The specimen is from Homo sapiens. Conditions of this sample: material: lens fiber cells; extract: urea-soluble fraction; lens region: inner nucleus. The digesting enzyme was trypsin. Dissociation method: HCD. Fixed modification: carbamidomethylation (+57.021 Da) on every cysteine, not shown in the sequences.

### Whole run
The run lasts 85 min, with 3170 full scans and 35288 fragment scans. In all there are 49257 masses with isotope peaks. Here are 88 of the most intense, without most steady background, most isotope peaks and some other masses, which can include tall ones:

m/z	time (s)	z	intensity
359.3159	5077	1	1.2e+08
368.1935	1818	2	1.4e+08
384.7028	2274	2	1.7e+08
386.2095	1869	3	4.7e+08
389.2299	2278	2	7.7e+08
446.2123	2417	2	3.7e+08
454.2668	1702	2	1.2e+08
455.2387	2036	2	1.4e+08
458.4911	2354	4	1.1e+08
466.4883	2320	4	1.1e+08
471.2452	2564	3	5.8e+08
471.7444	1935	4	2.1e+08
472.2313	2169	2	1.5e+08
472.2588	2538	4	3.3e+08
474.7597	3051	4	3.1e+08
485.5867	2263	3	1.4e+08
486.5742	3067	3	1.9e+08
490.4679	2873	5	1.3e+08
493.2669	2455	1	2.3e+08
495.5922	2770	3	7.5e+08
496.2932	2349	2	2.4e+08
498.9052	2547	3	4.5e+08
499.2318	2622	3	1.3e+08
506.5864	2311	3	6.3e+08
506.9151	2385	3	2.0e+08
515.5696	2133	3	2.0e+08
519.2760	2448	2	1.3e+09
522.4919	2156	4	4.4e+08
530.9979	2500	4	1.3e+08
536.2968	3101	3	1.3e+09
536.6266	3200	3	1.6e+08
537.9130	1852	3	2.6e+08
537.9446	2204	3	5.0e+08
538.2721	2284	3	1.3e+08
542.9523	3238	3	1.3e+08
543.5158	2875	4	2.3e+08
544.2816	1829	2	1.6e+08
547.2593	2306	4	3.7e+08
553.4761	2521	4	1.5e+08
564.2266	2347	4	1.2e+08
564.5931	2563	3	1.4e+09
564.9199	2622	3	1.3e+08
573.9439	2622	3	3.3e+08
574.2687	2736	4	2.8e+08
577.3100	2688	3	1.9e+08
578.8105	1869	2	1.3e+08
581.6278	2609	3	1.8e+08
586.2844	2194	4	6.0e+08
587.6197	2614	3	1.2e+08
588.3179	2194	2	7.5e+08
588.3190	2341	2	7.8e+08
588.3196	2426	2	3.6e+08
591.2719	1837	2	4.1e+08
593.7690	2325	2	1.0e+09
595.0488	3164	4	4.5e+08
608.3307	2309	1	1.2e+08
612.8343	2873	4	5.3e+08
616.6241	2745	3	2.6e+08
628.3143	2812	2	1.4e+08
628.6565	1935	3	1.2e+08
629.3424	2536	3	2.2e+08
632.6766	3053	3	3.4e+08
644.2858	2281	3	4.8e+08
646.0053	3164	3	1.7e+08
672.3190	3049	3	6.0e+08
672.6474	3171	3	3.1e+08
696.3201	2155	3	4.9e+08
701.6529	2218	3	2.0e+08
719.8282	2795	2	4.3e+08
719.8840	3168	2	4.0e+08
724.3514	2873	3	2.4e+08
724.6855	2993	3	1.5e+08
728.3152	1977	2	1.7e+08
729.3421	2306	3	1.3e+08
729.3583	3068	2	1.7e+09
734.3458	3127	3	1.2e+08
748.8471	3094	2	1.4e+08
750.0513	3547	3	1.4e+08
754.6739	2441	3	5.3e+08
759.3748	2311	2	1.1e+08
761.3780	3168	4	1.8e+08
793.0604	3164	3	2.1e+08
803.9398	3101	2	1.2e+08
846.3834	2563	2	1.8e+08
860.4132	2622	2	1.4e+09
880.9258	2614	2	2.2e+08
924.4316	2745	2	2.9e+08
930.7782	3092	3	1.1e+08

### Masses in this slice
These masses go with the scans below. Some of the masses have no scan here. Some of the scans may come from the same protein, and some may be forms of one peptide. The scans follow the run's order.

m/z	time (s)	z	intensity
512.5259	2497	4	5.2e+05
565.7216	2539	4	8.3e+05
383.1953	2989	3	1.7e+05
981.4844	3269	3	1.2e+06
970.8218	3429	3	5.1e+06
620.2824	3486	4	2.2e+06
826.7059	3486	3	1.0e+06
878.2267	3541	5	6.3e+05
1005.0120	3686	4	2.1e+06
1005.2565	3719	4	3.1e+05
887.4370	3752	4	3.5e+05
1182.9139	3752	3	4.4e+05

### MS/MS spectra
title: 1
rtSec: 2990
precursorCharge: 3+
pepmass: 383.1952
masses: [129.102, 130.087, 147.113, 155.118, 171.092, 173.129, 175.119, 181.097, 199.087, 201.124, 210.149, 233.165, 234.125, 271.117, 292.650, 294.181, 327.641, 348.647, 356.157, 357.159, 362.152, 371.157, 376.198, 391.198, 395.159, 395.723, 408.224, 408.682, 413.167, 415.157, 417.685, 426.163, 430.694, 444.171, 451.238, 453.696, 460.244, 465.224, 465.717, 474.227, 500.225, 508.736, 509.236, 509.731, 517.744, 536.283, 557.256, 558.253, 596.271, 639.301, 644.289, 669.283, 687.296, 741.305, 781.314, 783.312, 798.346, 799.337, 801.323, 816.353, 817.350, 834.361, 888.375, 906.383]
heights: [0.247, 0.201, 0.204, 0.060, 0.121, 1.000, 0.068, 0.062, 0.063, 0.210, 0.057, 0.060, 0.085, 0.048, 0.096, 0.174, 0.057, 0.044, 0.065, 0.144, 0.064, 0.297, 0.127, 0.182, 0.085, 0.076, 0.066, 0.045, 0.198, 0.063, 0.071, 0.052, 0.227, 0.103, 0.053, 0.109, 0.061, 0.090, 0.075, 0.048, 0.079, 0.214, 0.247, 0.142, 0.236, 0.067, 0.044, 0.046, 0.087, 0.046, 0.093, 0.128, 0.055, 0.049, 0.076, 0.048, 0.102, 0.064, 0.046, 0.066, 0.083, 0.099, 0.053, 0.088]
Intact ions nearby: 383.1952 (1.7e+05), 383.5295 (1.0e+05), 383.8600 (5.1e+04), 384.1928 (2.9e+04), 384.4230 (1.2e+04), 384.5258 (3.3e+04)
Marked peaks: 147.113 y1, 294.181 y2, 408.224 y3, 536.283 y5, 687.296 y6, 834.361 y7, 417.685 y7++, 474.227 y8++, 517.744 y9++, 201.124 b2, 129.102 y1-H2O, 130.087 y1-NH3, 391.198 y3-NH3, 669.283 y6-H2O, 816.353 y7-H2O, 817.350 y7-NH3, 408.682 y7-H2O++, 465.224 y8-H2O++, 465.717 y8-NH3++, 508.736 y9-H2O++, 509.236 y9-NH3++, 173.129 a2
Leading candidate: ISLFEGANFK and a sodium ion in place of a proton (+21.982 Da), position not fixed by the fragments, 90%

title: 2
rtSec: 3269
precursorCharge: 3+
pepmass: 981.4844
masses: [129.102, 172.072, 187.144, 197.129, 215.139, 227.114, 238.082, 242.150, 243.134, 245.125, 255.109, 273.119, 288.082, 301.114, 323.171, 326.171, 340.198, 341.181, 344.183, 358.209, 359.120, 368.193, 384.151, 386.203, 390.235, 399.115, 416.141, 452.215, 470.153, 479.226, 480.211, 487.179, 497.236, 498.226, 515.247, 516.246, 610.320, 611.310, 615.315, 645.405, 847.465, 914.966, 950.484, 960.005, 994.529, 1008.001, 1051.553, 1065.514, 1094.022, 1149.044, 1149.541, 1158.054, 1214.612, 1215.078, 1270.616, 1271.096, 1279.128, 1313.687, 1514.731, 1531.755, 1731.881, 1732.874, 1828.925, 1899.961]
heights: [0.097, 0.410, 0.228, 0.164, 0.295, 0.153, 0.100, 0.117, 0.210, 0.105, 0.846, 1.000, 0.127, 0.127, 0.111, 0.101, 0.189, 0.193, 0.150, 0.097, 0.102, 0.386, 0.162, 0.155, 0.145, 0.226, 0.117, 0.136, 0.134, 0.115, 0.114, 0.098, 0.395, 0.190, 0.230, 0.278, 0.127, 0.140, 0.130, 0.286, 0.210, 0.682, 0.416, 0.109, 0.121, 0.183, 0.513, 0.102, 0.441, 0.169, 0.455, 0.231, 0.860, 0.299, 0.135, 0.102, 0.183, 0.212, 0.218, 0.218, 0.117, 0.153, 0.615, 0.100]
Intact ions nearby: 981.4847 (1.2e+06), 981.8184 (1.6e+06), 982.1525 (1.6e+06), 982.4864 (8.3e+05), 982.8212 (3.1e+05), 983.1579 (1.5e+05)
Marked peaks: 390.235 y4, 645.405 y6, 847.465 y8, 994.529 y9, 1051.553 y10, 1214.612 y11, 1313.687 y12, 1531.755 y13, 1731.881 y15, 1828.925 y16, 914.966 y16++, 1899.961 y17, 950.484 y17++, 1008.001 y18++, 1065.514 y19++, 1094.022 y20++, 1158.054 y21++, 172.072 b2, 273.119 b3, 386.203 b4, 515.247 b5, 129.102 y1-H2O, 1514.731 y13-NH3, 1149.044 y21-H2O++, 1149.541 y21-NH3++, 255.109 b3-H2O, 368.193 b4-H2O, 497.236 b5-H2O, 610.320 b6-H2O, 611.310 b6-NH3, 245.125 a3, 358.209 a4, 187.144 int(TI-CO), 197.129 int(TI-H2O), 215.139 int(TI), 242.150 int(IQ), 243.134 int(IE), 288.082 int(GDD), 301.114 int(QGD), 326.171 int(TIE-H2O), 344.183 int(TIE), 359.120 int(GDDA), 416.141 int(QGDD), 516.246 int(PSLW[+31.9898]), 615.315 int(PSLW[+31.9898]V), 1732.874 y15 isotope
Leading candidate: GNTIEIQGDDAPSLW[+31.9898]VYGFSDRVGSVK, 90%

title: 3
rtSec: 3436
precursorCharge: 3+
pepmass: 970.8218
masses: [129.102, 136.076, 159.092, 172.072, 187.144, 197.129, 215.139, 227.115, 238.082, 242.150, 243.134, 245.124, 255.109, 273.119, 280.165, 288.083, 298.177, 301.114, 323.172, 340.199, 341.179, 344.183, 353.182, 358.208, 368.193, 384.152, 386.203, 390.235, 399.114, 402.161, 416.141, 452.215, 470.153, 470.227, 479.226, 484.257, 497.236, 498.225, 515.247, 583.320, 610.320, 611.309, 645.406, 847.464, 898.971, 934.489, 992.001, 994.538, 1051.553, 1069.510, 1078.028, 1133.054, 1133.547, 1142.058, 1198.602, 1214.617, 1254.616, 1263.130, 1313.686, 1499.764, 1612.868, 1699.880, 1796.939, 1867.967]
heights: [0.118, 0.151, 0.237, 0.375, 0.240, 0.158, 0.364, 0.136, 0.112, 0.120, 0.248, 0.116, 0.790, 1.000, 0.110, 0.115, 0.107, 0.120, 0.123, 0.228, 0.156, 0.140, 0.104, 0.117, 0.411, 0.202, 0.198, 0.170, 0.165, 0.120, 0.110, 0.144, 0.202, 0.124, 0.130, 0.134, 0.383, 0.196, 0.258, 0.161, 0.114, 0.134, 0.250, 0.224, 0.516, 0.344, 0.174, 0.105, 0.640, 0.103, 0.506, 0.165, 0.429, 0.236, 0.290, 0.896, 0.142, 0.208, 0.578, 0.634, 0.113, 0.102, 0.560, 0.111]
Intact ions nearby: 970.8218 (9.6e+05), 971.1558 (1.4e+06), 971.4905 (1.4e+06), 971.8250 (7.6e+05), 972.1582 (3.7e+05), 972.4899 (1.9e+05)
Relative to scan 2, this peptide measures about 31.99 Da lighter. Recurring here: scan 2's b5, y4, y6, y8, y9, y10, y11 and y12. Moved by the same mass, divided by the ion's charge: that scan's y13 to 1499.764, y15 to 1699.880, y16 to 1796.939, y16++ to 898.971, y17 to 1867.967.
Marked peaks: 390.235 y4, 645.406 y6, 847.464 y8, 994.538 y9, 1051.553 y10, 1214.617 y11, 1313.686 y12, 1499.764 y13, 1699.880 y15, 1796.939 y16, 898.971 y16++, 1867.967 y17, 934.489 y17++, 992.001 y18++, 1078.028 y20++, 1142.058 y21++, 1198.602 y22++, 1263.130 y23++, 172.072 b2, 273.119 b3, 386.203 b4, 515.247 b5, 129.102 y1-H2O, 1069.510 y20-NH3++, 1133.054 y21-H2O++, 1133.547 y21-NH3++, 1254.616 y23-NH3++, 255.109 b3-H2O, 368.193 b4-H2O, 497.236 b5-H2O, 498.225 b5-NH3, 610.320 b6-H2O, 611.309 b6-NH3, 245.124 a3, 358.208 a4, 187.144 int(TI-CO), 197.129 int(TI-H2O), 215.139 int(TI), 242.150 int(IQ), 243.134 int(IE), 280.165 int(PSL-H2O), 288.083 int(GDD), 298.177 int(PSL), 301.114 int(QGD), 344.183 int(TIE), 416.141 int(QGDD), 484.257 int(PSLW), 583.320 int(PSLWV), 136.076 Imm-Y, 159.092 Imm-W
Leading candidate: GNTIEIQGDDAPSLWVYGFSDRVGSVK, 99%

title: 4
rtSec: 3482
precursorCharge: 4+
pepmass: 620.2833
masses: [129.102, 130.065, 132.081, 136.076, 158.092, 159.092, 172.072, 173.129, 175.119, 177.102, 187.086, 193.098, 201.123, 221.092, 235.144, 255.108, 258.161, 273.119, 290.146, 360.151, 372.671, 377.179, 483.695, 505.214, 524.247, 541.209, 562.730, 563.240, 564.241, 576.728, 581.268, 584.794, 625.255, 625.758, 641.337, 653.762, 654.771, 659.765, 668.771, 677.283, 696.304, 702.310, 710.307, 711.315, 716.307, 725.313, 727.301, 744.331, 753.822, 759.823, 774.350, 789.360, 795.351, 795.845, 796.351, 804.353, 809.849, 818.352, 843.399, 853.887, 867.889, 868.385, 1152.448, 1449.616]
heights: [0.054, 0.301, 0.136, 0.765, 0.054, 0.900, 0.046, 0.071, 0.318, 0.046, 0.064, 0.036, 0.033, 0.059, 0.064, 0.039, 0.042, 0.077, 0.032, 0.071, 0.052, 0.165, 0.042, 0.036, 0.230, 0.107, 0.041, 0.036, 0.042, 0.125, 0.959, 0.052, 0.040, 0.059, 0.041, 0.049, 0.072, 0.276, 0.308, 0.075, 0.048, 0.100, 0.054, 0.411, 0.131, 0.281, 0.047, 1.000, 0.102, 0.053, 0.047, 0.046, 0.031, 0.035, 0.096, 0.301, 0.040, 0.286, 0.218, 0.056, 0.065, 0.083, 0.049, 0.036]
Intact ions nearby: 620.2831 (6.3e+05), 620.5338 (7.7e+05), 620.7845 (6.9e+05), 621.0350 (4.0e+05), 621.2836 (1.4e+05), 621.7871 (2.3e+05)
Marked peaks: 175.119 y1, 290.146 y2, 377.179 y3, 524.247 y4, 581.268 y5, 744.331 y6, 372.671 y6++, 843.399 y7, 172.072 b2, 273.119 b3, 1152.448 b11, 1449.616 b14, 158.092 y1-NH3, 360.151 y3-NH3, 564.241 y5-NH3, 727.301 y6-NH3, 255.108 b3-H2O, 173.129 int(SL-CO), 193.098 int(YG-CO), 201.123 int(SL), 221.092 int(YG), 136.076 Imm-Y, 159.092 Imm-W
Leading candidate: GNTIEIQGDDAPSLWVYGFSDR and a potassium ion in place of a proton (+37.956 Da), position not fixed by the fragments, 90%

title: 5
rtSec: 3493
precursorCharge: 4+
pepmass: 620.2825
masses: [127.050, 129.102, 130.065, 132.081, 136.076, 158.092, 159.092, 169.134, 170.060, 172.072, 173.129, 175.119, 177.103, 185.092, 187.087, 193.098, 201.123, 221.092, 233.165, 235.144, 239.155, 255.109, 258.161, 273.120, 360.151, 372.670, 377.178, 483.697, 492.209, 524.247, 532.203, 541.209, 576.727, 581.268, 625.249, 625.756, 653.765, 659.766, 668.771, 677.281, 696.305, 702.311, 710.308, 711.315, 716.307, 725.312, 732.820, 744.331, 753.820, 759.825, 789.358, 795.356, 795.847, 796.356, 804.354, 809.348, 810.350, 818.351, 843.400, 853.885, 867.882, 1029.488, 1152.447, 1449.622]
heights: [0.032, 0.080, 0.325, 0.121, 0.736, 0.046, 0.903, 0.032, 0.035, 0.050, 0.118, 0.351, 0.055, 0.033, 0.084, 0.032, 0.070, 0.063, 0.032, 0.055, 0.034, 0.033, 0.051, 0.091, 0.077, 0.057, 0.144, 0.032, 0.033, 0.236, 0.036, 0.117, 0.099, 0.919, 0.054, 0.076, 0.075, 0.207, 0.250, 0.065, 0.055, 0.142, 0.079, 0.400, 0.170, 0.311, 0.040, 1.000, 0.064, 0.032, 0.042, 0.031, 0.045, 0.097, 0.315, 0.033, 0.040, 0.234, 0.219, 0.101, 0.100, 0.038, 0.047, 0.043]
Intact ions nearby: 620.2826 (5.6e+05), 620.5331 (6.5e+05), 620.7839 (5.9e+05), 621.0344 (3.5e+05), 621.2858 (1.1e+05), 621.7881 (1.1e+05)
Marked peaks: 175.119 y1, 377.178 y3, 524.247 y4, 581.268 y5, 744.331 y6, 372.670 y6++, 843.400 y7, 1029.488 y8, 172.072 b2, 273.120 b3, 1449.622 b14, 158.092 y1-NH3, 360.151 y3-NH3, 255.109 b3-H2O, 173.129 int(SL-CO), 185.092 int(PS), 193.098 int(YG-CO), 201.123 int(SL), 221.092 int(YG), 136.076 Imm-Y, 159.092 Imm-W
Leading candidate: GNTIEIQGDDAPSLWVYGFSDR and a potassium ion in place of a proton (+37.956 Da), position not fixed by the fragments, 40%

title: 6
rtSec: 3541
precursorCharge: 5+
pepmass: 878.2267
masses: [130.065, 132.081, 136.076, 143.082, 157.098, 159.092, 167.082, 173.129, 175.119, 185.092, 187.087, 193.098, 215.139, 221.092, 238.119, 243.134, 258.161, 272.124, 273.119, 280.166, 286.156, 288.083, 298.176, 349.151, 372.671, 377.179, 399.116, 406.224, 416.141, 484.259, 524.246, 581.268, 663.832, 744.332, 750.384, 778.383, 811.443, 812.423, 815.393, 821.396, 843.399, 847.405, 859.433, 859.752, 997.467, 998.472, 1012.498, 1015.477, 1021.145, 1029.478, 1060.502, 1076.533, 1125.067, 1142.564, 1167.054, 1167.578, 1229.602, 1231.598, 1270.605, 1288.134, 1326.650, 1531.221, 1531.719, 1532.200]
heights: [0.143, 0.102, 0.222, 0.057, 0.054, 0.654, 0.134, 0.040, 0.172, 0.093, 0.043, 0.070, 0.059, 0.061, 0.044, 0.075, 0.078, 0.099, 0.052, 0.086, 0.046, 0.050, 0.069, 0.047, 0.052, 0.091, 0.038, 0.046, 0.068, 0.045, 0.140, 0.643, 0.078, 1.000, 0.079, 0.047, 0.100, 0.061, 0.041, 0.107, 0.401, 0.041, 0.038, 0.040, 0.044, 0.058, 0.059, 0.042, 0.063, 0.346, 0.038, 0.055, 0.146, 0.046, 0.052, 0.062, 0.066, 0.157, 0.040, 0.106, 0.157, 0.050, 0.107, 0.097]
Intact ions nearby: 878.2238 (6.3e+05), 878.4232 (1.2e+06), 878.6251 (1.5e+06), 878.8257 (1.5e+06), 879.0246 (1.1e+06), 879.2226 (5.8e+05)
Marked peaks: 175.119 y1, 377.179 y3, 524.246 y4, 581.268 y5, 744.332 y6, 372.671 y6++, 843.399 y7, 1029.478 y8, 1142.564 y9, 1229.602 y10, 1326.650 y11, 663.832 y11++, 1167.054 b21++, 778.383 b21+++, 1231.598 b22++, 821.396 b22+++, 1288.134 b23++, 997.467 b27+++, 1531.221 b28++, 1021.145 b28+++, 273.119 y2-NH3, 157.098 int(PS-CO), 167.082 int(PS-H2O), 185.092 int(PS), 193.098 int(YG-CO), 215.139 int(TI), 221.092 int(YG), 243.134 int(IE), 258.161 int(WV-CO), 280.166 int(PSL-H2O), 286.156 int(WV), 288.083 int(GDD), 298.176 int(PSL), 416.141 int(QGDD), 484.259 int(PSLW), 136.076 Imm-Y, 159.092 Imm-W, 1531.719 b28++ isotope
Leading candidate: MDAQEHKISLFEGANFKGN[+0.9840]TIEIQGDDAPSLWVYGFSDR, 25%; alternatively MDAQEHKISLFEGAN[+0.9840]FKGNTIEIQGDDAPSLWVYGFSDR, 25%; alternatively MDAQ[+0.9840]EHKISLFEGANFKGNTIEIQGDDAPSLWVYGFSDR, 25%

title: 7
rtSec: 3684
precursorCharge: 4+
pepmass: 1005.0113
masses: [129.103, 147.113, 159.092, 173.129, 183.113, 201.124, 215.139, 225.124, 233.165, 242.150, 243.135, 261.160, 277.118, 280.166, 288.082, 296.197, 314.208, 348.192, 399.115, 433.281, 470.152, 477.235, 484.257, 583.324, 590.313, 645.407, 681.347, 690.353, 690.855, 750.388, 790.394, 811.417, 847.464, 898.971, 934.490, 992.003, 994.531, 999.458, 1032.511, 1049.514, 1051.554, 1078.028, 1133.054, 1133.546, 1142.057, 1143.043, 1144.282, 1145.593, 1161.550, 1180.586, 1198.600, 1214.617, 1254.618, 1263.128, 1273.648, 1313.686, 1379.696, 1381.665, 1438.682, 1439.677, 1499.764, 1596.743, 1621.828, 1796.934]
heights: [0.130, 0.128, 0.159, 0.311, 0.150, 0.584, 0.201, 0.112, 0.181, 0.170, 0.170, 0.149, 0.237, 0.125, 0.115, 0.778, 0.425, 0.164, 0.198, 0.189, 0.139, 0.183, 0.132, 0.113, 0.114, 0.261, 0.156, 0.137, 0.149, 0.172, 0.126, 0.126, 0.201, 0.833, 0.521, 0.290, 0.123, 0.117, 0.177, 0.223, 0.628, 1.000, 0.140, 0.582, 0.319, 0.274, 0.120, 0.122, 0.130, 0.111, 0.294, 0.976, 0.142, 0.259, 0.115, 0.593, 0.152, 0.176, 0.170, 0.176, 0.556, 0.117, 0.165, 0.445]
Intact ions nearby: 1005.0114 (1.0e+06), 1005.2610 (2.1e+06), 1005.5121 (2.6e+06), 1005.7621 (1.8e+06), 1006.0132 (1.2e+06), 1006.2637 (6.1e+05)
Against scan 3, this peptide measures about 1106.57 Da heavier. Shared peaks include that scan's y16, y16++, y17++, y18++, y20++, y21++, y22++ and y23++. Shifted by that mass: scan 3's b3 to 1379.696 (b13 here), b5 to 1621.828 (b15 here).
Marked peaks: 147.113 y1, 645.407 y6, 847.464 y8, 994.531 y9, 1051.554 y10, 1214.617 y11, 1313.686 y12, 1499.764 y13, 750.388 y13++, 1796.934 y16, 898.971 y16++, 934.490 y17++, 992.003 y18++, 1049.514 y19++, 1078.028 y20++, 1142.057 y21++, 1198.600 y22++, 1263.128 y23++, 201.124 b2, 314.208 b3, 590.313 b5, 1379.696 b13, 690.353 b13++, 1621.828 b15, 811.417 b15++, 129.103 y1-H2O, 1133.054 y21-H2O++, 1133.546 y21-NH3++, 1254.618 y23-NH3++, 183.113 b2-H2O, 296.197 b3-H2O, 681.347 b13-H2O++, 173.129 a2, 215.139 int(TI), 225.124 int(IE-H2O), 233.165 int(LF-CO), 242.150 int(IQ), 243.135 int(IE), 261.160 int(LF), 277.118 int(FE), 288.082 int(GDD), 348.192 int(SLF), 477.235 int(SLFE), 484.257 int(PSLW), 583.324 int(PSLWV), 159.092 Imm-W, 690.855 b13++ isotope
Leading candidate: ISLFEGANFKGNTIEIQGDDAPSLWVYGFSDRVGSVK, 99%

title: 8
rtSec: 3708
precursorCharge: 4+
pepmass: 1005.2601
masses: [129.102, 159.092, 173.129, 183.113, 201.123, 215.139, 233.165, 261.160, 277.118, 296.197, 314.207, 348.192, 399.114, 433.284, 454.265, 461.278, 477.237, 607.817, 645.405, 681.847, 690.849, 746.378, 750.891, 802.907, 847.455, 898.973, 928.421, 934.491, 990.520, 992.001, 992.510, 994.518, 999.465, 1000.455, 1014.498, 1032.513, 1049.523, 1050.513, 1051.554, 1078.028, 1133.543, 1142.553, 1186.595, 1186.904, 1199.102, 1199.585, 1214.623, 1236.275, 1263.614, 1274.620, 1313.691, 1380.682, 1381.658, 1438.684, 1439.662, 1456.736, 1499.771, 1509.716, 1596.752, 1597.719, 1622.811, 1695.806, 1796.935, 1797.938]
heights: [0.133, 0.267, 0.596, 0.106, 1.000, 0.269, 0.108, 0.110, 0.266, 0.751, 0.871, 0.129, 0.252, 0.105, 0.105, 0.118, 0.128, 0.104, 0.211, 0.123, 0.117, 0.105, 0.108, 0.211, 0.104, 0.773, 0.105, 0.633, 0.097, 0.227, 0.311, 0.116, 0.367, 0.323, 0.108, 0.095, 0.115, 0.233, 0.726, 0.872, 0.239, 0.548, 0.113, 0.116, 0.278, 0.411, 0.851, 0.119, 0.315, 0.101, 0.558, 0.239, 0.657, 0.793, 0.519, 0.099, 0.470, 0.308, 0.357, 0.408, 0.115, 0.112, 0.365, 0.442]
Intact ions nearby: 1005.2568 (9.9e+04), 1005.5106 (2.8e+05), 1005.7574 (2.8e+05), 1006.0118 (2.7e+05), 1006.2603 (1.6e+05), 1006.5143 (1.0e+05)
Compared with scan 7, this peptide measures about 1.00 Da heavier. Shared peaks include that scan's y12, y13, y16, y16++, y17++, y18++, y19++ and y20++. Shifted by that mass, divided by the ion's charge: scan 7's y21++ to 1142.553, y22++ to 1199.102, y23++ to 1263.614.
Marked peaks: 645.405 y6, 847.455 y8, 1051.554 y10, 1214.623 y11, 607.817 y11++, 1313.691 y12, 1499.771 y13, 1796.935 y16, 898.973 y16++, 934.491 y17++, 992.001 y18++, 1049.523 y19++, 1078.028 y20++, 1142.553 y21++, 1199.102 y22++, 1263.614 y23++, 1186.595 y33+++, 201.123 b2, 314.207 b3, 461.278 b4, 129.102 y1-H2O, 1133.543 y21-H2O++, 183.113 b2-H2O, 296.197 b3-H2O, 681.847 b13-NH3++, 802.907 b15-NH3++, 173.129 a2, 433.284 a4, 215.139 int(TI), 233.165 int(LF-CO), 261.160 int(LF), 277.118 int(FE), 348.192 int(SLF), 477.237 int(SLFE), 159.092 Imm-W, 992.510 y18++ isotope, 1797.938 y16 isotope
Leading candidate: ISLFEGANFKGNTIEIQ[+0.9840]GDDAPSLWVYGFSDRVGSVK, 75%; alternatively ISLFEGAN[+0.9840]FKGNTIEIQGDDAPSLWVYGFSDRVGSVK, 10%; alternatively ISLFEGANFKGN[+0.9840]TIEIQGDDAPSLWVYGFSDRVGSVK, 10%

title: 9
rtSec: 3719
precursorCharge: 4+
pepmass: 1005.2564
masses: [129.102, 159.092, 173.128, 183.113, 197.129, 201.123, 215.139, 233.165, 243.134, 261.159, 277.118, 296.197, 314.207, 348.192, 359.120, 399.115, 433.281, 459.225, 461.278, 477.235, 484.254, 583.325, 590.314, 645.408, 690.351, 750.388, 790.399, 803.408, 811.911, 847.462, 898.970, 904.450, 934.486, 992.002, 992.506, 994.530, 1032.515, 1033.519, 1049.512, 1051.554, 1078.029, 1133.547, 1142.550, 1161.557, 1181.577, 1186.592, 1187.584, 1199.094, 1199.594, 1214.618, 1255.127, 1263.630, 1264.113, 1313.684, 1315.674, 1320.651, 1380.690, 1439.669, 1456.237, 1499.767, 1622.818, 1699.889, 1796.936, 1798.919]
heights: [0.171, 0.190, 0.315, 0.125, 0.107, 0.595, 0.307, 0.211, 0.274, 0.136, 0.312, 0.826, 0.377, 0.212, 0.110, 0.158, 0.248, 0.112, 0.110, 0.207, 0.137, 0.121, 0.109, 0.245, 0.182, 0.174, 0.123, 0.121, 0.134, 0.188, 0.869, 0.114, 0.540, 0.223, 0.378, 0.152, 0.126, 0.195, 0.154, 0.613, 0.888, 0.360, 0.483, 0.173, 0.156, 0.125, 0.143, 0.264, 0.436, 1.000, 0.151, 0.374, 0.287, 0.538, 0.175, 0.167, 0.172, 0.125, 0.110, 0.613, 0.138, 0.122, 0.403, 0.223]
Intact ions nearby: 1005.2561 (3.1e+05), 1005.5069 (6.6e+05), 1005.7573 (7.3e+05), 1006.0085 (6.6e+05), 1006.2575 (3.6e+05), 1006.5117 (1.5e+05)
Relative to scan 7, the neutral mass is about 0.98 Da heavier. Recurring here: scan 7's y13, y13++, y16, y16++, y17++, y18++, y19++ and y20++. Moved by the same mass, divided by the ion's charge: that scan's y21++ to 1142.550, y22++ to 1199.094, y23++ to 1263.630.
Marked peaks: 645.408 y6, 847.462 y8, 994.530 y9, 1051.554 y10, 1214.618 y11, 1313.684 y12, 1499.767 y13, 750.388 y13++, 1699.889 y15, 1796.936 y16, 898.970 y16++, 934.486 y17++, 992.002 y18++, 1049.512 y19++, 1078.029 y20++, 1142.550 y21++, 1199.094 y22++, 1263.630 y23++, 1186.592 y33+++, 201.123 b2, 314.207 b3, 461.278 b4, 590.314 b5, 690.351 b13++, 129.102 y1-H2O, 1133.547 y21-H2O++, 183.113 b2-H2O, 296.197 b3-H2O, 173.128 a2, 433.281 a4, 197.129 int(TI-H2O), 215.139 int(TI), 233.165 int(LF-CO), 243.134 int(IE), 261.159 int(LF), 277.118 int(FE), 348.192 int(SLF), 359.120 int(GDDA), 477.235 int(SLFE), 484.254 int(PSLW), 583.325 int(PSLWV), 159.092 Imm-W, 992.506 y18++ isotope, 1199.594 y22++ isotope
Leading candidate: ISLFEGANFKGNTIEIQ[+0.9840]GDDAPSLWVYGFSDRVGSVK, 95%

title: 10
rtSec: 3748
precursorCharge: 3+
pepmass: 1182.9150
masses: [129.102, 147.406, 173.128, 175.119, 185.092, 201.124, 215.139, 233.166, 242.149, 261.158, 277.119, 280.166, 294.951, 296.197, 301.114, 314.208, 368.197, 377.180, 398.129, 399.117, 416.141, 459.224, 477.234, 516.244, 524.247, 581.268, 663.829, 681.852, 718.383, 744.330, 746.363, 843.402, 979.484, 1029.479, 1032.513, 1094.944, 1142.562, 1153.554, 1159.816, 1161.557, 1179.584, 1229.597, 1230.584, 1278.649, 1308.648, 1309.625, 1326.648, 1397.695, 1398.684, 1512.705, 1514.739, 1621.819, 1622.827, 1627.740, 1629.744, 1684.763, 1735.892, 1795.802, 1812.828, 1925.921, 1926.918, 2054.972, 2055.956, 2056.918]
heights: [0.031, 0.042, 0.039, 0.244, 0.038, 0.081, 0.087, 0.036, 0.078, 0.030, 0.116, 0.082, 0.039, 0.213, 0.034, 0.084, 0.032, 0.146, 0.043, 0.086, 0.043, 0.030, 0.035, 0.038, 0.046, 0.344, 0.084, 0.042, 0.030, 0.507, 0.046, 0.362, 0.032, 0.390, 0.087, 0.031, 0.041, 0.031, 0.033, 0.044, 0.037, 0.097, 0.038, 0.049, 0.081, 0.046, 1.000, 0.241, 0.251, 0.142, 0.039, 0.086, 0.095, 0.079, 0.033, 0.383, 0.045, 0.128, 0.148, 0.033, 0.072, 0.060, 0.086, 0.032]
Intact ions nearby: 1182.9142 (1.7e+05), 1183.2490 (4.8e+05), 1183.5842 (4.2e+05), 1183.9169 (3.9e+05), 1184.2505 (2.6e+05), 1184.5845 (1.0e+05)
Relative to scan 7, the neutral mass is about 470.29 Da lighter. Shared peaks include that scan's b2, b3 and b15. Moved by the same mass: scan 7's y6 to 175.119 (y1 here), y8 to 377.180 (y3 here), y9 to 524.247 (y4 here), y10 to 581.268 (y5 here), y11 to 744.330 (y6 here).
Marked peaks: 175.119 y1, 377.180 y3, 524.247 y4, 581.268 y5, 744.330 y6, 843.402 y7, 1029.479 y8, 1142.562 y9, 1229.597 y10, 1326.648 y11, 663.829 y11++, 1397.695 y12, 1512.705 y13, 1627.740 y14, 1684.763 y15, 1812.828 y16, 1925.921 y17, 201.124 b2, 314.208 b3, 718.383 b7, 979.484 b9, 1278.649 b12, 1621.819 b15, 1308.648 y11-H2O, 1309.625 y11-NH3, 1795.802 y16-NH3, 296.197 b3-H2O, 173.128 a2, 185.092 int(PS), 215.139 int(TI), 242.149 int(IQ), 277.119 int(FE), 301.114 int(QGD), 416.141 int(QGDD), 477.234 int(SLFE), 1622.827 b15 isotope, 1926.918 y17 isotope
Leading candidate: ISLFEGANFKGNTIEIQGDDAPSLWVYGFSDR, 99%

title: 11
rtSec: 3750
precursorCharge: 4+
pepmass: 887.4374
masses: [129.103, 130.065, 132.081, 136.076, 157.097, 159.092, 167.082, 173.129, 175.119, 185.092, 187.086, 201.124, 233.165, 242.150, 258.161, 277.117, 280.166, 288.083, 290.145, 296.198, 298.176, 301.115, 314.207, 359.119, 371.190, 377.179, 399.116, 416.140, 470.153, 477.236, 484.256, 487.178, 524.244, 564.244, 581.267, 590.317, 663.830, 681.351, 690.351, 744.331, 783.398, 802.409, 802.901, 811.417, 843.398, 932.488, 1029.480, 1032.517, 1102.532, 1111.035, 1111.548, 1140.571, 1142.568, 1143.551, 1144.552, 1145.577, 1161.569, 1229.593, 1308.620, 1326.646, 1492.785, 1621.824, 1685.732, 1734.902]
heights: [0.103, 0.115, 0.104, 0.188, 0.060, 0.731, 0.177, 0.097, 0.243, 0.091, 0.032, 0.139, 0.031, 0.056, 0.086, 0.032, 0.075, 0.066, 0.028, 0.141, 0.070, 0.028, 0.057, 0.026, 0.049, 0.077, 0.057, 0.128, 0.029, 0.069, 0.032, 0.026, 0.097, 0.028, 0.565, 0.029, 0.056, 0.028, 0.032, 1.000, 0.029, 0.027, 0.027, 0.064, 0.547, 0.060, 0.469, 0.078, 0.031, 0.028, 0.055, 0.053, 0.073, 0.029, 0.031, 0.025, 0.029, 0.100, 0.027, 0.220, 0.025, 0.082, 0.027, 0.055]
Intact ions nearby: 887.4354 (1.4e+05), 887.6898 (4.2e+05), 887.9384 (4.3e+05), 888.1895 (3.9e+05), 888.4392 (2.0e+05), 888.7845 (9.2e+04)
The same neutral mass as scan 10, in a different charge state and at about the same time. The peaks in common include scan 10's y5, y6, y7, y8, y9, y10, y11 and y11++.
Marked peaks: 175.119 y1, 290.145 y2, 377.179 y3, 524.244 y4, 581.267 y5, 744.331 y6, 843.398 y7, 1029.480 y8, 1142.568 y9, 1229.593 y10, 1326.646 y11, 663.830 y11++, 201.124 b2, 314.207 b3, 590.317 b5, 690.351 b13++, 1492.785 b14, 1621.824 b15, 811.417 b15++, 1734.902 b16, 1111.035 b21++, 564.244 y5-NH3, 296.198 b3-H2O, 681.351 b13-H2O++, 802.409 b15-H2O++, 802.901 b15-NH3++, 1102.532 b21-NH3++, 173.129 a2, 157.097 int(PS-CO), 167.082 int(PS-H2O), 185.092 int(PS), 242.150 int(IQ), 277.117 int(FE), 280.166 int(PSL-H2O), 288.083 int(GDD), 298.176 int(PSL), 301.115 int(QGD), 359.119 int(GDDA), 371.190 int(EIQ), 416.140 int(QGDD), 477.236 int(SLFE), 484.256 int(PSLW), 136.076 Imm-Y, 159.092 Imm-W
Leading candidate: ISLFEGANFKGNTIEIQGDDAPSLWVYGFSDR, 99%

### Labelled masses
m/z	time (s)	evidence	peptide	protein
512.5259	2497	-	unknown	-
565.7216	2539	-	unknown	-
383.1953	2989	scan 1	ISLFEGANFK with a sodium ion in place of a proton (+21.982 Da); the site is not settled	CRYBB1
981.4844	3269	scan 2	GNTIEIQGDDAPSLW[+31.9898]VYGFSDRVGSVK	CRYBB1
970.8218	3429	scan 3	GNTIEIQGDDAPSLWVYGFSDRVGSVK	CRYBB1
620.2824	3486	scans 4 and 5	GNTIEIQGDDAPSLWVYGFSDR and a potassium ion in place of a proton (+37.956 Da), position not fixed by the fragments	CRYBB1
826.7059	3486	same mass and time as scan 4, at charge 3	GNTIEIQGDDAPSLWVYGFSDR + a potassium ion in place of a proton (+37.956 Da) (site open)	CRYBB1
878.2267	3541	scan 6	MDAQEHKISLFEGANFKGN[+0.9840]TIEIQGDDAPSLWVYGFSDR (only a guess)	CRYBB1, if the peptide is right
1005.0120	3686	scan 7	ISLFEGANFKGNTIEIQGDDAPSLWVYGFSDRVGSVK	CRYBB1
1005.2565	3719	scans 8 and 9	ISLFEGANFKGNTIEIQ[+0.9840]GDDAPSLWVYGFSDRVGSVK	CRYBB1
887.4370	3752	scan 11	ISLFEGANFKGNTIEIQGDDAPSLWVYGFSDR	CRYBB1
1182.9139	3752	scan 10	ISLFEGANFKGNTIEIQGDDAPSLWVYGFSDR	CRYBB1

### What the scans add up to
- Scans 1, 2, 3, 4, 7, 8, 9, 10 and 11: 5 peptides of Beta-crystallin B1 (CRYBB1, P53674). These scans cover residues 151-187 of its 252 residues. Scans 5 and 6 may belong here too.